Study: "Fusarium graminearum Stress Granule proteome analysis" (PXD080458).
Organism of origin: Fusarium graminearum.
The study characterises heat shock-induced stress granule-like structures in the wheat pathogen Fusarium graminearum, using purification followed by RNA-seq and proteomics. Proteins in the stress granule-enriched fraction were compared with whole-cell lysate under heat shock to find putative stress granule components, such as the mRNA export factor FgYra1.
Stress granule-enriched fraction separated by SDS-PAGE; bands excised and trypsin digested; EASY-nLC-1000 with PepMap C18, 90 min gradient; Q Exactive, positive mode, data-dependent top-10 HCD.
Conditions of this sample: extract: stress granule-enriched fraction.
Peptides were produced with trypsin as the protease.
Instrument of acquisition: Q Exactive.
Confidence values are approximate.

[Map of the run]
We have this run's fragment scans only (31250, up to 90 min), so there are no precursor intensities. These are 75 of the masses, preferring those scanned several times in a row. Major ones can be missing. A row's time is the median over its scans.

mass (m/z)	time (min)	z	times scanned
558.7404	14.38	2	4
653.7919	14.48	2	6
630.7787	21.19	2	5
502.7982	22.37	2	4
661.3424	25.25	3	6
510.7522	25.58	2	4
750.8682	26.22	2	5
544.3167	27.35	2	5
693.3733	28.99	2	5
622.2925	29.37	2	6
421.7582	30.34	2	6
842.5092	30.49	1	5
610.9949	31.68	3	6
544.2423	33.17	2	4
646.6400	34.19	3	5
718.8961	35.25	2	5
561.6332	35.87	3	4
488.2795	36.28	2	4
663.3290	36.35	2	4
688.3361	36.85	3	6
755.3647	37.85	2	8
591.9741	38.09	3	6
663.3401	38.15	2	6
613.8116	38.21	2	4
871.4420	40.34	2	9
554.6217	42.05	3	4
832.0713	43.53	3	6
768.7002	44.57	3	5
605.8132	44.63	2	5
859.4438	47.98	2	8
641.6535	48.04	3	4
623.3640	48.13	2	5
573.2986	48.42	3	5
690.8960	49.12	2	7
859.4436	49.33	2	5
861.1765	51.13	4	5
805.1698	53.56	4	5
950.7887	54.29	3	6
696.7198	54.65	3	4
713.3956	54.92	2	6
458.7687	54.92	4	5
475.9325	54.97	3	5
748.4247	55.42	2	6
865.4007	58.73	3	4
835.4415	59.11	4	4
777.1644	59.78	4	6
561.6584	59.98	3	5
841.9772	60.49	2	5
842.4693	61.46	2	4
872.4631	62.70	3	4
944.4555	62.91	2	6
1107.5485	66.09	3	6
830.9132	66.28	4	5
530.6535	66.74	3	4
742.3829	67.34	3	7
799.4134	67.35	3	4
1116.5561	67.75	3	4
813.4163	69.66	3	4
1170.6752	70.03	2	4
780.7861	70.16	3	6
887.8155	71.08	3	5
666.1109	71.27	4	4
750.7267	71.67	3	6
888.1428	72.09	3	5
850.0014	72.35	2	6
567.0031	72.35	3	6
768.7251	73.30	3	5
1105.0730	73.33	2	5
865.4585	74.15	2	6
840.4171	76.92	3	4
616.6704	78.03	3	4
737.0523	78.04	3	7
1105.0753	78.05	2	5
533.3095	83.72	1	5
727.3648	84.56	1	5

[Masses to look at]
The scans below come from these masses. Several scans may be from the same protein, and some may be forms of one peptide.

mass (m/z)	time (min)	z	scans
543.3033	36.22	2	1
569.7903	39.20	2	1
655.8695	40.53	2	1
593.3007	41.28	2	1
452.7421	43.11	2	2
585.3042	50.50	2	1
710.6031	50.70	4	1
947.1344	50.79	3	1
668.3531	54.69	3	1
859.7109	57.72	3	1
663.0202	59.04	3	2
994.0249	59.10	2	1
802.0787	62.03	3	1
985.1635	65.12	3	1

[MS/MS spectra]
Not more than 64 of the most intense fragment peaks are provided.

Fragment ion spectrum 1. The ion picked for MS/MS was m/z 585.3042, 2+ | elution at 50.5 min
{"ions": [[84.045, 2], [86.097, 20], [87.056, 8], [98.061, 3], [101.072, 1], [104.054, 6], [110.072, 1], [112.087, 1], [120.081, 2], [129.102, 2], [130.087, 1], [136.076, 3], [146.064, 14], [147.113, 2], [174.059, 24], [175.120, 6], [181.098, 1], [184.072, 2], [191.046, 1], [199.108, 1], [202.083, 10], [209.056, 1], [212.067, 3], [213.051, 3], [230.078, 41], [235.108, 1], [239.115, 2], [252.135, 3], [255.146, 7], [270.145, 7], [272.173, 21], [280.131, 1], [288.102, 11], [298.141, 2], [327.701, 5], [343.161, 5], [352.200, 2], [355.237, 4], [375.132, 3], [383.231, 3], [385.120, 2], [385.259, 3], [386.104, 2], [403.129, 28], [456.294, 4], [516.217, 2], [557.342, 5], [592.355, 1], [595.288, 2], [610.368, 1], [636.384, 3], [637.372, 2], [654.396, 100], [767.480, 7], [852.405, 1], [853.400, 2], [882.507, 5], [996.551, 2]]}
Candidates, best first:
1. (+42.01)-MNDLPTAIPR, almost certain
Peak assignments: immonium L/I = 86.097; immonium N = 87.056; immonium M = 104.054; immonium R-NH3 = 112.087; a1 = 146.064; b1 = 174.059; y1 = 175.120; PT-H2O internal = 181.098; PT internal = 199.108; ND-CO internal = 202.083; ND internal = 230.078; PTA-H2O internal = 252.135; y2-NH3 = 255.146; PTA internal = 270.145; y2 = 272.173; b2 = 288.102; y6²⁺ = 327.701; NDL internal = 343.161; a3 = 375.132; LPTA internal = 383.231; b3-H2O = 385.120; y3 = 385.259; b3-NH3 = 386.104; b3 = 403.129; y4 = 456.294; b4 = 516.217; y5 = 557.342; y6-H2O = 636.384; y6-NH3 = 637.372; y6 = 654.396; y7 = 767.480; y8 = 882.507; y9 = 996.551

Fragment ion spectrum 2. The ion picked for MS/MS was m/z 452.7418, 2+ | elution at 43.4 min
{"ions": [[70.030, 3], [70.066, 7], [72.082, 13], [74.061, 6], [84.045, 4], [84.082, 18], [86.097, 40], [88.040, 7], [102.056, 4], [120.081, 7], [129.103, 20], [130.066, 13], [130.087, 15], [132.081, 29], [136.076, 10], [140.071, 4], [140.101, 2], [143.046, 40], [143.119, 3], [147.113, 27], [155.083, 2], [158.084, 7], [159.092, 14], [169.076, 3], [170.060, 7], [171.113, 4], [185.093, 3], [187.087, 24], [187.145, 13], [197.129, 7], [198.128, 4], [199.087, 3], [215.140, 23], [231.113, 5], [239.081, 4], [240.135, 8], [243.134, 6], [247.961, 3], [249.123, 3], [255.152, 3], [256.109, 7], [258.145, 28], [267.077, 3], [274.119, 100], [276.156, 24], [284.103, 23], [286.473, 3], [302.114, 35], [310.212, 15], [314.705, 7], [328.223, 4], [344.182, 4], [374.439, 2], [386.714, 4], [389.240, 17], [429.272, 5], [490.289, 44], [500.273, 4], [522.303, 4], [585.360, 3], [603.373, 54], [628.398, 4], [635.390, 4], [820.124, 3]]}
Candidates, best first:
1. DWITLEK, almost certain
Peak assignments: immonium T = 74.061; immonium E-H2O = 84.045; immonium K-NH3 = 84.082; immonium L/I = 86.097; a1 = 88.040; immonium E = 102.056; y1-H2O = 129.103; y1-NH3 = 130.087; y1 = 147.113; immonium W = 159.092; IT-CO internal = 187.145; IT-H2O internal = 197.129; IT internal = 215.140; LE internal = 243.134; y2-H2O = 258.145; a2 = 274.119; y2 = 276.156; b2-H2O = 284.103; b2 = 302.114; ITL-H2O internal = 310.212; ITL internal = 328.223; TLE internal = 344.182; y6-NH3²⁺ = 386.714; y3 = 389.240; y4 = 490.289; y5-H2O = 585.360; y5 = 603.373

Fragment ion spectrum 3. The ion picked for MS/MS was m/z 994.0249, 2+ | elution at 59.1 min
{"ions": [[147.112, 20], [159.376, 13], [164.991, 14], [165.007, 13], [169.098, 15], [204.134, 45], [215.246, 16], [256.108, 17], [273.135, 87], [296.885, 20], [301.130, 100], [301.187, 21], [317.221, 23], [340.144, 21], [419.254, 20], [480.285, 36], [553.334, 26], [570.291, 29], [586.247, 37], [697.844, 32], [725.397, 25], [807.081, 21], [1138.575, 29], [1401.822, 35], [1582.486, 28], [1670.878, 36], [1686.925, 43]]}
Candidates, best first:
1. HYGPMPTQLLQQLYLGK, almost certain
Peak assignments: y1 = 147.112; y2 = 204.134; a2 = 273.135; b2 = 301.130; y3 = 317.221; b3-H2O = 340.144; y4 = 480.285; PTQLL internal = 553.334; b5 = 586.247; b12²⁺ = 697.844; b10 = 1138.575; y12 = 1401.822; y15 = 1686.925

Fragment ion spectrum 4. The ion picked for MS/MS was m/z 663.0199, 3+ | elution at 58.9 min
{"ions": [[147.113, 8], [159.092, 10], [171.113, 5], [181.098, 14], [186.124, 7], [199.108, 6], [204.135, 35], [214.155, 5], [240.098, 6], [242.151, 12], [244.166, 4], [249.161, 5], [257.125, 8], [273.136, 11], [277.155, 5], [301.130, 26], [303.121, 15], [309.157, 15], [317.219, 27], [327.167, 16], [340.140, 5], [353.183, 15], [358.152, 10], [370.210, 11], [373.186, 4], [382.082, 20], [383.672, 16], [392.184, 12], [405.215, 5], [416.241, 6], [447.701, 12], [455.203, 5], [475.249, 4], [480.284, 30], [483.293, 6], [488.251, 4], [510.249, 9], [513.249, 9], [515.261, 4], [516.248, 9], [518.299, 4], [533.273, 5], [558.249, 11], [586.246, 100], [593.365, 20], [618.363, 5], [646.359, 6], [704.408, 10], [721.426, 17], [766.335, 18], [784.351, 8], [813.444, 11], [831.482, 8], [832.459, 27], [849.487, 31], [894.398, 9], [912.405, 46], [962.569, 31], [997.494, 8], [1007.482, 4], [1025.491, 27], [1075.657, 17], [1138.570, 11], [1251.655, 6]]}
Same neutral mass as scan 3, in a different charge state and at about the same time. The peaks in common include scan 3's b2, b5, b10, y1, y2, y3 and y4.
Candidates, best first:
1. HYGPMPTQLLQQLYLGK, almost certain
Peak assignments: y1 = 147.113; LG internal = 171.113; PT-H2O internal = 181.098; y2-H2O = 186.124; PT internal = 199.108; y2 = 204.135; QL-CO internal = 214.155; QL internal = 242.151; LY-CO internal = 249.161; QQ internal = 257.125; a2 = 273.136; LY internal = 277.155; b2 = 301.130; PTQ-H2O internal = 309.157; y3 = 317.219; PTQ internal = 327.167; b3-H2O = 340.140; b3 = 358.152; LQQ internal = 370.210; b7-H2O²⁺ = 383.672; QLY internal = 405.215; b8-H2O²⁺ = 447.701; b4 = 455.203; y4 = 480.284; QLLQ internal = 483.293; b9²⁺ = 513.249; QLYL internal = 518.299; QQLY internal = 533.273; a5 = 558.249; b5 = 586.246; y5 = 593.365; y6 = 721.426; b7-H2O = 766.335; b7 = 784.351; y7-NH3 = 832.459; y7 = 849.487; b8-H2O = 894.398; b8 = 912.405; y8 = 962.569; a9 = 997.494; b9-H2O = 1007.482; b9 = 1025.491; y9 = 1075.657; b10 = 1138.570

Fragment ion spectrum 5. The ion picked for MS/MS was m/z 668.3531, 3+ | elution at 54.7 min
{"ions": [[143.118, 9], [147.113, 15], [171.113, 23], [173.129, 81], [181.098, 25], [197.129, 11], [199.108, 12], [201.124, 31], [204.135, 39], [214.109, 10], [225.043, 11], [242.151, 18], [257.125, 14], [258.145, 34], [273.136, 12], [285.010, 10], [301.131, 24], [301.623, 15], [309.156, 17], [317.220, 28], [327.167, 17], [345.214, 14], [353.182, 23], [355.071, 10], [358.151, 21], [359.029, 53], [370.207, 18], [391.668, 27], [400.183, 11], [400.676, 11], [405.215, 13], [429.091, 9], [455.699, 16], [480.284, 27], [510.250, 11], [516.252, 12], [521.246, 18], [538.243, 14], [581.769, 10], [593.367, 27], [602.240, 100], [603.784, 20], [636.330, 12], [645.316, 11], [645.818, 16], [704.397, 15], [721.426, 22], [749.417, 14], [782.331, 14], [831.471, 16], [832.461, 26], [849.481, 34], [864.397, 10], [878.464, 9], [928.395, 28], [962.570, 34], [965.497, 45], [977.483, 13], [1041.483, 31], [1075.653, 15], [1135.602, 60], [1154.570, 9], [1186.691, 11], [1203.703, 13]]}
Against scan 4, the neutral mass is about 16.00 Da heavier. The peaks in common include scan 4's y2, y3, y4, y5, y6, y7, y8 and y9. Moved by the same mass, divided by the ion's charge: that scan's b5 to 602.240, b8 to 928.395, b9 to 1041.483, b9²⁺ to 521.246, b10 to 1154.570.
Candidates, best first:
1. HYGPM(+15.99)PTQLLQQLYLGK, almost certain
Peak assignments: LG-CO internal = 143.118; y1 = 147.113; LG internal = 171.113; PT-H2O internal = 181.098; PT internal = 199.108; y2 = 204.135; QL internal = 242.151; QQ internal = 257.125; a2 = 273.136; b2 = 301.131; b5²⁺ = 301.623; PTQ-H2O internal = 309.156; y3 = 317.220; PTQ internal = 327.167; b3 = 358.151; LQQ internal = 370.207; b7-H2O²⁺ = 391.668; b7²⁺ = 400.676; QLY internal = 405.215; b8-H2O²⁺ = 455.699; y4 = 480.284; b9²⁺ = 521.246; b5-CH4SO = 538.243; y5 = 593.367; b5 = 602.240; y6-NH3 = 704.397; y6 = 721.426; b7-H2O = 782.331; y7-NH3 = 832.461; y7 = 849.481; b8-CH4SO = 864.397; b8 = 928.395; y8 = 962.570; b9-CH4SO = 977.483; b9 = 1041.483; y9 = 1075.653; b10 = 1154.570; y10-NH3 = 1186.691; y10 = 1203.703
Probable second peptide in the scan: TVGLSELNEVFK/2 at m/z 668.36, with b2 = 201.124; b3 = 258.145; y6 = 749.417; y7 = 878.464; y8 = 965.497; y10 = 1135.602

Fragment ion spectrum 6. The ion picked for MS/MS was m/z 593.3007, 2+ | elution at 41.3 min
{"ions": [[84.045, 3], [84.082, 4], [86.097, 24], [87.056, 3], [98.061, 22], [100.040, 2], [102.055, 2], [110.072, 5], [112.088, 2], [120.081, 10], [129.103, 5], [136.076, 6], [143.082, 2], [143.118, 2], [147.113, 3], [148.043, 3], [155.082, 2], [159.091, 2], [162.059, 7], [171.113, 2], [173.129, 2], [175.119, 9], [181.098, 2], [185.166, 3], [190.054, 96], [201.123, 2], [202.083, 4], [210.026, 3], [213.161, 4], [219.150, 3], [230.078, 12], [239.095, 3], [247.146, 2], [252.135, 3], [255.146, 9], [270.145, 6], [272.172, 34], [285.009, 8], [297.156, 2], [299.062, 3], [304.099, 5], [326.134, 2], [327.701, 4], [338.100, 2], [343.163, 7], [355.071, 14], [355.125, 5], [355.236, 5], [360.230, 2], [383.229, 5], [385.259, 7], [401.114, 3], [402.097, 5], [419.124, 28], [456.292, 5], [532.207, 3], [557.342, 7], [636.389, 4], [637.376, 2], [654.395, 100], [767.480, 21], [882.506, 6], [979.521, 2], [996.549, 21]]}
Compared with scan 1, this peptide measures about 15.99 Da heavier. Recurring here: scan 1's y3, y4, y5, y6, y6²⁺, y7, y8 and y9. Moved by the same mass: scan 1's b1 to 190.054, b2 to 304.099, b3 to 419.124, b4 to 532.207.
Candidates, best first:
1. (+42.01)-M(+15.99)NDLPTAIPR, almost certain
Peak assignments: immonium L/I = 86.097; immonium N = 87.056; immonium R-NH3 = 112.088; a1 = 162.059; y1 = 175.119; b1 = 190.054; ND-CO internal = 202.083; ND internal = 230.078; PTA-H2O internal = 252.135; y2-NH3 = 255.146; PTA internal = 270.145; y2 = 272.172; b2 = 304.099; y6²⁺ = 327.701; NDL internal = 343.163; b3-CH4SO = 355.125; LPTA internal = 383.229; y3 = 385.259; b3-H2O = 401.114; b3-NH3 = 402.097; b3 = 419.124; y4 = 456.292; b4 = 532.207; y5 = 557.342; y6-H2O = 636.389; y6 = 654.395; y7 = 767.480; y8 = 882.506; y9-NH3 = 979.521; y9 = 996.549

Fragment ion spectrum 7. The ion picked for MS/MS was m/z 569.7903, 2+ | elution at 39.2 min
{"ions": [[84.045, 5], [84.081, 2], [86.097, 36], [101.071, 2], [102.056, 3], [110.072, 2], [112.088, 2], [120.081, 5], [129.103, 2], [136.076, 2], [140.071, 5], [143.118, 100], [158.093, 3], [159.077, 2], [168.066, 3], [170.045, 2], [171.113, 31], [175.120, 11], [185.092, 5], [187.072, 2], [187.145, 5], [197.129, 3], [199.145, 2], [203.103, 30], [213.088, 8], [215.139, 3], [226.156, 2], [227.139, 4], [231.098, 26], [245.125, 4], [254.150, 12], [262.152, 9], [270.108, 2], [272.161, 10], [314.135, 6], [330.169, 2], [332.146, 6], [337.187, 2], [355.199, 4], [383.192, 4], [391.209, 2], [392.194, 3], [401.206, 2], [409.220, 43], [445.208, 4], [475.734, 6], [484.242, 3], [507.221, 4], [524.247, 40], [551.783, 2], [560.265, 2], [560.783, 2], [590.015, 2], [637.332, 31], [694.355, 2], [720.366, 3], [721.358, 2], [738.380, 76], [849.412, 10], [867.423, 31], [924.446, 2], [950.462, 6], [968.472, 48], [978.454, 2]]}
Candidates, best first:
1. GITETIDFSR, almost certain
Peak assignments: immonium E-H2O = 84.045; immonium L/I = 86.097; immonium E = 102.056; immonium R-NH3 = 112.088; immonium F = 120.081; a2 = 143.118; y1-NH3 = 158.093; b2 = 171.113; y1 = 175.120; IT-CO internal = 187.145; IT-H2O internal = 197.129; TE-CO internal = 203.103; TE-H2O internal = 213.088; IT internal = 215.139; TE internal = 231.098; y2-NH3 = 245.125; b3-H2O = 254.150; y2 = 262.152; b3 = 272.161; TET-H2O internal = 314.135; TID internal = 330.169; TET internal = 332.146; b4-H2O = 383.192; y3-H2O = 391.209; y3-NH3 = 392.194; b4 = 401.206; y3 = 409.220; y8-H2O²⁺ = 475.734; b5-H2O = 484.242; y4-NH3 = 507.221; y4 = 524.247; precursor-H2O²⁺ = 560.783; y5 = 637.332; y6-H2O = 720.366; y6-NH3 = 721.358; y6 = 738.380; y7-H2O = 849.412; y7 = 867.423; y8-H2O = 950.462; y8 = 968.472

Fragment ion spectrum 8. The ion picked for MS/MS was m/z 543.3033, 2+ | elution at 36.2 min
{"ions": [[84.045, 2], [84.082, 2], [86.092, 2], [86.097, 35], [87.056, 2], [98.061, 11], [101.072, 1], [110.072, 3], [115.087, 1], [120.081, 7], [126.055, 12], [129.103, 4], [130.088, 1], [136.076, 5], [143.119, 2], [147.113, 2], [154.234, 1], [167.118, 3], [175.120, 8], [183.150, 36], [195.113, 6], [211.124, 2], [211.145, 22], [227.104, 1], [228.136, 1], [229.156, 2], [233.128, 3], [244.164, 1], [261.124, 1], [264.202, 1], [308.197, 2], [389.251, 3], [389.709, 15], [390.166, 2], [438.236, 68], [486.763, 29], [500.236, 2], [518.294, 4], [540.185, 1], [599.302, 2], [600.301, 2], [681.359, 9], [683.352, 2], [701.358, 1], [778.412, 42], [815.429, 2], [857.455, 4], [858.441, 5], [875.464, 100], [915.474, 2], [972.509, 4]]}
Candidates, best first:
1. LPPPYELTR, almost certain
Peak assignments: immonium E-H2O = 84.045; immonium L/I = 86.097; immonium Y = 136.076; PP-CO internal = 167.118; y1 = 175.120; a2 = 183.150; PP internal = 195.113; b2 = 211.145; PY-CO internal = 233.128; PY internal = 261.124; b3 = 308.197; y3 = 389.251; y6²⁺ = 389.709; PYE internal = 390.166; y7²⁺ = 438.236; y8²⁺ = 486.763; y4 = 518.294; PPYEL internal = 600.301; y5 = 681.359; y6 = 778.412; y7-H2O = 857.455; y7-NH3 = 858.441; y7 = 875.464; y8 = 972.509

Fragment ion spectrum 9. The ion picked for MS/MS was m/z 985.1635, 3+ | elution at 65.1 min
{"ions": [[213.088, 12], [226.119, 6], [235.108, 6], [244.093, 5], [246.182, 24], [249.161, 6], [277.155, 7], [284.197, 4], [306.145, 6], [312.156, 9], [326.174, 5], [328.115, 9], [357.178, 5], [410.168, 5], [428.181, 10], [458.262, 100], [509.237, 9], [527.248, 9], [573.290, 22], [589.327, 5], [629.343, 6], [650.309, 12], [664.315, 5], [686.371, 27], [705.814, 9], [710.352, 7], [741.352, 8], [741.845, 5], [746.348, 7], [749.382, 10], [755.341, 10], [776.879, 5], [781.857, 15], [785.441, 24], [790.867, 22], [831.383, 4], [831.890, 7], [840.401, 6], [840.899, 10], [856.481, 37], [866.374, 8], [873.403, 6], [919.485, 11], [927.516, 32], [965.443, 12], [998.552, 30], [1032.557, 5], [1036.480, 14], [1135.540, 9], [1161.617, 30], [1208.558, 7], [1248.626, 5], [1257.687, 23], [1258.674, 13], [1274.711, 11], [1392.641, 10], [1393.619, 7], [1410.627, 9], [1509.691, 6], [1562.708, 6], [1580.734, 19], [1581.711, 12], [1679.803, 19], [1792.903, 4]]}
Candidates, best first:
1. ENTTVYYTHVSDVAVIYAAAVIDPDVK, almost certain
Peak assignments: DP internal = 213.088; YA internal = 235.108; b2 = 244.093; y2 = 246.182; IY-CO internal = 249.161; IY internal = 277.155; AVI internal = 284.197; YAA internal = 306.145; PDV internal = 312.156; IDP internal = 326.174; b3-NH3 = 328.115; b4-H2O = 428.181; y4 = 458.262; b5-H2O = 527.248; y5 = 573.290; y12-NH3²⁺ = 629.343; y6 = 686.371; b12²⁺ = 705.814; b13-H2O²⁺ = 746.348; b13²⁺ = 755.341; b14-H2O²⁺ = 781.857; y7 = 785.441; b14²⁺ = 790.867; b15-NH3²⁺ = 831.890; b15²⁺ = 840.401; b15²⁺ M+1 = 840.899; y8 = 856.481; y9 = 927.516; y10 = 998.552; y11 = 1161.617; b10 = 1208.558; b23²⁺ = 1248.626; y12-NH3 = 1257.687; y12 = 1274.711; b12 = 1410.627; b13 = 1509.691; b14-H2O = 1562.708; b14 = 1580.734; b15 = 1679.803

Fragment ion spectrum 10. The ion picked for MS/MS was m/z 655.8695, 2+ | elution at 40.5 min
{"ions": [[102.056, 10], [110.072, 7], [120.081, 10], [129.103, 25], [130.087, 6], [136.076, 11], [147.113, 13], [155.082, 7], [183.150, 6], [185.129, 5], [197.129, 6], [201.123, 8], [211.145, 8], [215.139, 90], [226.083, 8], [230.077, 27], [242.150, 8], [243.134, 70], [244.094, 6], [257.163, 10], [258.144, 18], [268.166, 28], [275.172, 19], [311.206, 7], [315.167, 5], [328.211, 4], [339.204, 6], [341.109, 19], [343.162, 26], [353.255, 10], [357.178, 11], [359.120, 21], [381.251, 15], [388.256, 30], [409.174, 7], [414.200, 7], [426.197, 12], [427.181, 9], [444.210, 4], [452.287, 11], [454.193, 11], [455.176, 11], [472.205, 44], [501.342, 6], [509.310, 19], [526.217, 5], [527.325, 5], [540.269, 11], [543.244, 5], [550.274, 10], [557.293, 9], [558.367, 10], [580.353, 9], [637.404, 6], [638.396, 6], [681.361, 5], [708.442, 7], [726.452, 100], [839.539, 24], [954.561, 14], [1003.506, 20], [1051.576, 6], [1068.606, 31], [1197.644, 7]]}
Candidates, best first:
1. IENDIAPGLLQK, almost certain
Peak assignments: immonium E = 102.056; y1-H2O = 129.103; y1-NH3 = 130.087; y1 = 147.113; PG internal = 155.082; IA internal = 185.129; a2 = 215.139; EN-H2O internal = 226.083; ND internal = 230.077; LQ internal = 242.150; b2 = 243.134; EN internal = 244.094; y2-H2O = 257.163; y2-NH3 = 258.144; PGL internal = 268.166; y2 = 275.172; y6²⁺ = 328.211; IAPG internal = 339.204; END-H2O internal = 341.109; NDI internal = 343.162; b3 = 357.178; END internal = 359.120; PGLL internal = 381.251; y3 = 388.256; NDIA internal = 414.200; a4 = 444.210; b4-H2O = 454.193; b4-NH3 = 455.176; b4 = 472.205; y4 = 501.342; PGLLQ internal = 509.310; y5 = 558.367; y7 = 726.452; y8 = 839.539; y9 = 954.561; y10-NH3 = 1051.576; y10 = 1068.606; y11 = 1197.644

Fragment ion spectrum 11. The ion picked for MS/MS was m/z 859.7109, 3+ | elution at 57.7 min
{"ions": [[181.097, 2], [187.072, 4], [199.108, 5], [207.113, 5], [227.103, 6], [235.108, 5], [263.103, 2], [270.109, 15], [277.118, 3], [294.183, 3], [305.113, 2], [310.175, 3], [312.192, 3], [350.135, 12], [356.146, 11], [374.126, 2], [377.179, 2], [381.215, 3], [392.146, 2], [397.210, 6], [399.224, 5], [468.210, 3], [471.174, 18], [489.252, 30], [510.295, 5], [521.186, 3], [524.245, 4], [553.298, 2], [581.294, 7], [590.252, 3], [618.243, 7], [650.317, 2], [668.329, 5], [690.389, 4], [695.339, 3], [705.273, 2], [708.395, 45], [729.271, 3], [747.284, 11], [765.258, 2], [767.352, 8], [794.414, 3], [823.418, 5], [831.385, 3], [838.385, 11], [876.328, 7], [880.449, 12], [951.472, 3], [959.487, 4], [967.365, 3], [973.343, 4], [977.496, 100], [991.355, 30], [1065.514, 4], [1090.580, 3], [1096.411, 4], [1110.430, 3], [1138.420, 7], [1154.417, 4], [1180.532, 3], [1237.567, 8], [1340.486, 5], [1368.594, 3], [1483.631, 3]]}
Candidates, best first:
1. DAYPEEDFEEDFIPGDPTLSYK, almost certain
Peak assignments: b2 = 187.072; y3²⁺ = 199.108; AY-CO internal = 207.113; PE internal = 227.103; AY internal = 235.108; DF internal = 263.103; PGD internal = 270.109; FE internal = 277.118; PTL-H2O internal = 294.183; y2 = 310.175; PTL internal = 312.192; b3 = 350.135; PEE internal = 356.146; EDF internal = 392.146; y3 = 397.210; PTLS internal = 399.224; PGDPT internal = 468.210; PEED internal = 471.174; y9²⁺ = 489.252; y4 = 510.295; EEDF internal = 521.186; PGDPTL internal = 581.294; PEEDF internal = 618.243; y12-NH3²⁺ = 668.329; y6-H2O = 690.389; b6 = 705.273; y6 = 708.395; PEEDFE internal = 747.284; y7 = 823.418; y8 = 880.449; y9-H2O = 959.487; b8 = 967.365; y9 = 977.496; y10 = 1090.580; b9 = 1096.411; b11 = 1340.486

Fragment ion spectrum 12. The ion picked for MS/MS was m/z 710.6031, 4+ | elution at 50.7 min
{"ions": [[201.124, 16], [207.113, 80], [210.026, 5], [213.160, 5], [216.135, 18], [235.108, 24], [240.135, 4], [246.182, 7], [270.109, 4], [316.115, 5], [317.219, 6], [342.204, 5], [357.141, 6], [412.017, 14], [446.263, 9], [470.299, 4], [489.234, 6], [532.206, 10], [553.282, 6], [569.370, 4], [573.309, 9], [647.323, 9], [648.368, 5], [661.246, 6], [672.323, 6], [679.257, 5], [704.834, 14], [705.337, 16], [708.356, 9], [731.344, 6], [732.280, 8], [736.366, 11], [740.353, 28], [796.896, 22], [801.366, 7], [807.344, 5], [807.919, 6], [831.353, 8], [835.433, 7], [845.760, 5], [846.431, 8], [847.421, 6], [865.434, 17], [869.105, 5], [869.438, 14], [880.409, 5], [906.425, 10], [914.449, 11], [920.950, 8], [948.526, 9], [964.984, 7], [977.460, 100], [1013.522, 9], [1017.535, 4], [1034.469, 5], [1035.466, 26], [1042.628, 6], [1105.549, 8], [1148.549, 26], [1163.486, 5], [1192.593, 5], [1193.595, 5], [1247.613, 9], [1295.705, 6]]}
Candidates, best first:
1. SFADEEKVELVLADTSKPGDFDEAVK, almost certain
Peak assignments: a2 = 207.113; LV internal = 213.160; SK internal = 216.135; b2 = 235.108; y2 = 246.182; PGD internal = 270.109; ADE internal = 316.115; y3 = 317.219; VEL internal = 342.204; y4 = 446.263; KVEL internal = 470.299; y9²⁺ = 489.234; b5-H2O = 532.206; y10²⁺ = 553.282; y12²⁺ = 647.323; b6-H2O = 661.246; b6 = 679.257; y13²⁺ = 704.834; y13²⁺ M+1 = 705.337; y6 = 708.356; y14-H2O²⁺ = 731.344; y14²⁺ = 740.353; y15²⁺ = 796.896; b7 = 807.344; y16²⁺ = 846.431; y24³⁺ = 869.105; y24³⁺ M+1 = 869.438; y8 = 880.409; b8 = 906.425; y9 = 977.460; b9 = 1035.466; y10 = 1105.549; b10 = 1148.549; y11 = 1192.593; y11 M+1 = 1193.595; b11 = 1247.613

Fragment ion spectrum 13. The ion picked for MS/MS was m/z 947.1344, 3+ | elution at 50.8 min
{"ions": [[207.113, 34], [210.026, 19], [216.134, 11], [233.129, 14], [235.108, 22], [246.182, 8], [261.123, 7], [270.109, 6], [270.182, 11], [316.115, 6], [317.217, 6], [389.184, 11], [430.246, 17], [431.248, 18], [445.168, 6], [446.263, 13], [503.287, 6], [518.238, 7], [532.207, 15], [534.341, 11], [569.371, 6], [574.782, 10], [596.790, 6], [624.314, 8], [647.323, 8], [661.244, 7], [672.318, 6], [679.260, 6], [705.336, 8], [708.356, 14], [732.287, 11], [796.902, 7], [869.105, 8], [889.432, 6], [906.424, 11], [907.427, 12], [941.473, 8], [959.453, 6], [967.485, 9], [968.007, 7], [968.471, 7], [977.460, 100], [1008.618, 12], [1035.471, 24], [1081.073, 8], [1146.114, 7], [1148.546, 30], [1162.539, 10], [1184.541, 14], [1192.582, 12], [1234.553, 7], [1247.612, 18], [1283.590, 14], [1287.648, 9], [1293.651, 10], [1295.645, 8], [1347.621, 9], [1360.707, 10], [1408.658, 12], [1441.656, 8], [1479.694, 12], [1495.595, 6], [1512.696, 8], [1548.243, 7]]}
The same neutral mass as scan 12, at another charge and at about the same time. Recurring here: that scan's y3, y4, y6, y9, y11, y12²⁺, y15²⁺ and y24³⁺.
Candidates, best first:
1. SFADEEKVELVLADTSKPGDFDEAVK, almost certain
Peak assignments: a2 = 207.113; SK internal = 216.134; b2 = 235.108; y2 = 246.182; PGD internal = 270.109; ADE internal = 316.115; y3 = 317.217; y4 = 446.263; b9²⁺ = 518.238; b5-H2O = 532.207; b10²⁺ = 574.782; y11²⁺ = 596.790; b11²⁺ = 624.314; y12²⁺ = 647.323; b6-H2O = 661.244; b6 = 679.260; y6 = 708.356; y15²⁺ = 796.902; y24³⁺ = 869.105; b8 = 906.424; b8 M+1 = 907.427; precursor-NH3³⁺ = 941.473; y9-H2O = 959.453; y18²⁺ = 967.485; y9 = 977.460; b9 = 1035.471; y20²⁺ = 1081.073; b10 = 1148.546; y11 = 1192.582; b11 = 1247.612; y12 = 1293.651; b12 = 1360.707; y13 = 1408.658; y14 = 1479.694

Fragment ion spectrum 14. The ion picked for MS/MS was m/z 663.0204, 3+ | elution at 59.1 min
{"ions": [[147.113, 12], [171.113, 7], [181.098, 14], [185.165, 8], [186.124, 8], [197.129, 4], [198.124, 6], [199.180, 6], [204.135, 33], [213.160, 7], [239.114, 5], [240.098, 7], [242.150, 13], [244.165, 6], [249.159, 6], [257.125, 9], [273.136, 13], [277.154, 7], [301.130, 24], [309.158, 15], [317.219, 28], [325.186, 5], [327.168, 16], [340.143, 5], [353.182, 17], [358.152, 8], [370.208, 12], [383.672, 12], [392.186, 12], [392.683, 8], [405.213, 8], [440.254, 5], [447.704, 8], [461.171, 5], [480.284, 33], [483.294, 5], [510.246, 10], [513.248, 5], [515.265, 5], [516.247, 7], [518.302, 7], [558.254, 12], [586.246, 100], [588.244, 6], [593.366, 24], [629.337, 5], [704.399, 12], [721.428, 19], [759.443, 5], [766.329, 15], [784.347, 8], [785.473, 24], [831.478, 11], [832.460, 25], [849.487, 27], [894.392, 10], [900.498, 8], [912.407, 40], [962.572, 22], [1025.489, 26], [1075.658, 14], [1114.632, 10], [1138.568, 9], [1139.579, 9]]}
The same precursor as scan 4 and at about the same time. The peaks in common include that scan's y2, y3, y4, y5, y6, y7, y8 and y9.
Candidates, best first:
1. HYGPMPTQLLQQLYLGK, almost certain
Peak assignments: y1 = 147.113; LG internal = 171.113; y2-H2O = 186.124; y2 = 204.135; QL internal = 242.150; LY-CO internal = 249.159; QQ internal = 257.125; a2 = 273.136; LY internal = 277.154; b2 = 301.130; PTQ-H2O internal = 309.158; y3 = 317.219; PTQ internal = 327.168; b3-H2O = 340.143; b3 = 358.152; LQQ internal = 370.208; b7-H2O²⁺ = 383.672; QLY internal = 405.213; PTQL internal = 440.254; b8-H2O²⁺ = 447.704; y4 = 480.284; QLLQ internal = 483.294; b9²⁺ = 513.248; QLYL internal = 518.302; a5 = 558.254; b5 = 586.246; y5 = 593.366; y6-NH3 = 704.399; y6 = 721.428; b7-H2O = 766.329; b7 = 784.347; y7-NH3 = 832.460; y7 = 849.487; b8-H2O = 894.392; b8 = 912.407; y8 = 962.572; b9 = 1025.489; y9 = 1075.658; b10 = 1138.568; b10 M+1 = 1139.579

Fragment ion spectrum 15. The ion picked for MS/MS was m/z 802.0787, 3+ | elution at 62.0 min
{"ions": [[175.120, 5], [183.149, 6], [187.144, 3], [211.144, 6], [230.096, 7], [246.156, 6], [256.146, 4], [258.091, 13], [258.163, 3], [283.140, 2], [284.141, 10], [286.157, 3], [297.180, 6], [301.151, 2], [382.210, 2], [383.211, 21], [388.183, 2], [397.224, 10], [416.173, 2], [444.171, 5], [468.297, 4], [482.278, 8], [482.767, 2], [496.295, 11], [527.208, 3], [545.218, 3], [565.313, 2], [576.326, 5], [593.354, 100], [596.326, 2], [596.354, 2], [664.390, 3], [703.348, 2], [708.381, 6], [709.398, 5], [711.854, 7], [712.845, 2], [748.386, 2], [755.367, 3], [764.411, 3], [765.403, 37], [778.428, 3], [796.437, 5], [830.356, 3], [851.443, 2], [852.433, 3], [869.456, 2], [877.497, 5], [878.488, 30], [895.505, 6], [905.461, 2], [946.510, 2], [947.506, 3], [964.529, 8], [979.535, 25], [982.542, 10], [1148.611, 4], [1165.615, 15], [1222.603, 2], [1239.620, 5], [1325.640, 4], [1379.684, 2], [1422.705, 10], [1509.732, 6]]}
Candidates, best first:
1. LPWVVNSVSPC(+57.02)WTLGDPLHAR, almost certain
Peak assignments: y1 = 175.120; a2 = 183.149; b2 = 211.144; PC(+57.02)-CO internal = 230.096; y2 = 246.156; PW-CO internal = 256.146; PC(+57.02) internal = 258.091; WV-CO internal = 258.163; VNS-H2O internal = 283.140; PW internal = 284.141; WV internal = 286.157; y5²⁺ = 297.180; VNS internal = 301.151; PWV internal = 383.211; NSVS internal = 388.183; b3 = 397.224; PC(+57.02)W internal = 444.171; a4 = 468.297; PWVV internal = 482.278; b4 = 496.295; PC(+57.02)WT internal = 545.218; y5-NH3 = 576.326; y5 = 593.354; y6 = 708.381; b6 = 709.398; y12²⁺ = 711.854; y13²⁺ = 755.367; y7 = 765.403; b7-H2O = 778.428; b7 = 796.437; b8-H2O = 877.497; y8 = 878.488; b8 = 895.505; b9-H2O = 964.529; y9 = 979.535; b9 = 982.542; y10 = 1165.615; b11-NH3 = 1222.603; b11 = 1239.620; y11 = 1325.640; y12 = 1422.705; y13 = 1509.732

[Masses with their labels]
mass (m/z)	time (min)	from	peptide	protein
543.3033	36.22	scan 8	LPPPYELTR	NAD(P)-binding domain-containing protein (A0A2H3GBE9)
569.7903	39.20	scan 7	GITETIDFSR	NAD(P)-binding domain-containing protein (A0A2H3GBE9)
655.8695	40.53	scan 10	IENDIAPGLLQK	NAD(P)-binding domain-containing protein (A0A2H3GBE9)
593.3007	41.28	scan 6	(+42.01)-M(+15.99)NDLPTAIPR	NAD(P)-binding domain-containing protein (A0A2H3GBE9)
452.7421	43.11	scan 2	DWITLEK	NAD(P)-binding domain-containing protein (A0A2H3GBE9)
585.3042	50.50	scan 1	(+42.01)-MNDLPTAIPR	NAD(P)-binding domain-containing protein (A0A2H3GBE9)
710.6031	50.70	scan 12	SFADEEKVELVLADTSKPGDFDEAVK	NAD(P)-binding domain-containing protein (A0A2H3GBE9)
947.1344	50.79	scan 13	SFADEEKVELVLADTSKPGDFDEAVK	NAD(P)-binding domain-containing protein (A0A2H3GBE9)
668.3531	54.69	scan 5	HYGPM(+15.99)PTQLLQQLYLGK	NAD(P)-binding domain-containing protein (A0A2H3GBE9)
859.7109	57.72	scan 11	DAYPEEDFEEDFIPGDPTLSYK	NAD(P)-binding domain-containing protein (A0A2H3GBE9)
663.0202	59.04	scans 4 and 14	HYGPMPTQLLQQLYLGK	NAD(P)-binding domain-containing protein (A0A2H3GBE9)
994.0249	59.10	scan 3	HYGPMPTQLLQQLYLGK	NAD(P)-binding domain-containing protein (A0A2H3GBE9)
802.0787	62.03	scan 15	LPWVVNSVSPC(+57.02)WTLGDPLHAR	NAD(P)-binding domain-containing protein (A0A2H3GBE9)
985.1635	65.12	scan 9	ENTTVYYTHVSDVAVIYAAAVIDPDVK	NAD(P)-binding domain-containing protein (A0A2H3GBE9)

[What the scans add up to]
- Scans 1, 2, 3, 4, 5, 6, 7, 8, 9, 10, 11, 12, 13, 14 and 15: 10 peptides of NAD(P)-binding domain-containing protein (FUG_LOCUS452749, A0A2H3GBE9, Gibberella zeae). These scans cover residues 1-10, 59-84, 164-172, 197-234, 240-266, 288-321 and 326-342 of its 348 residues.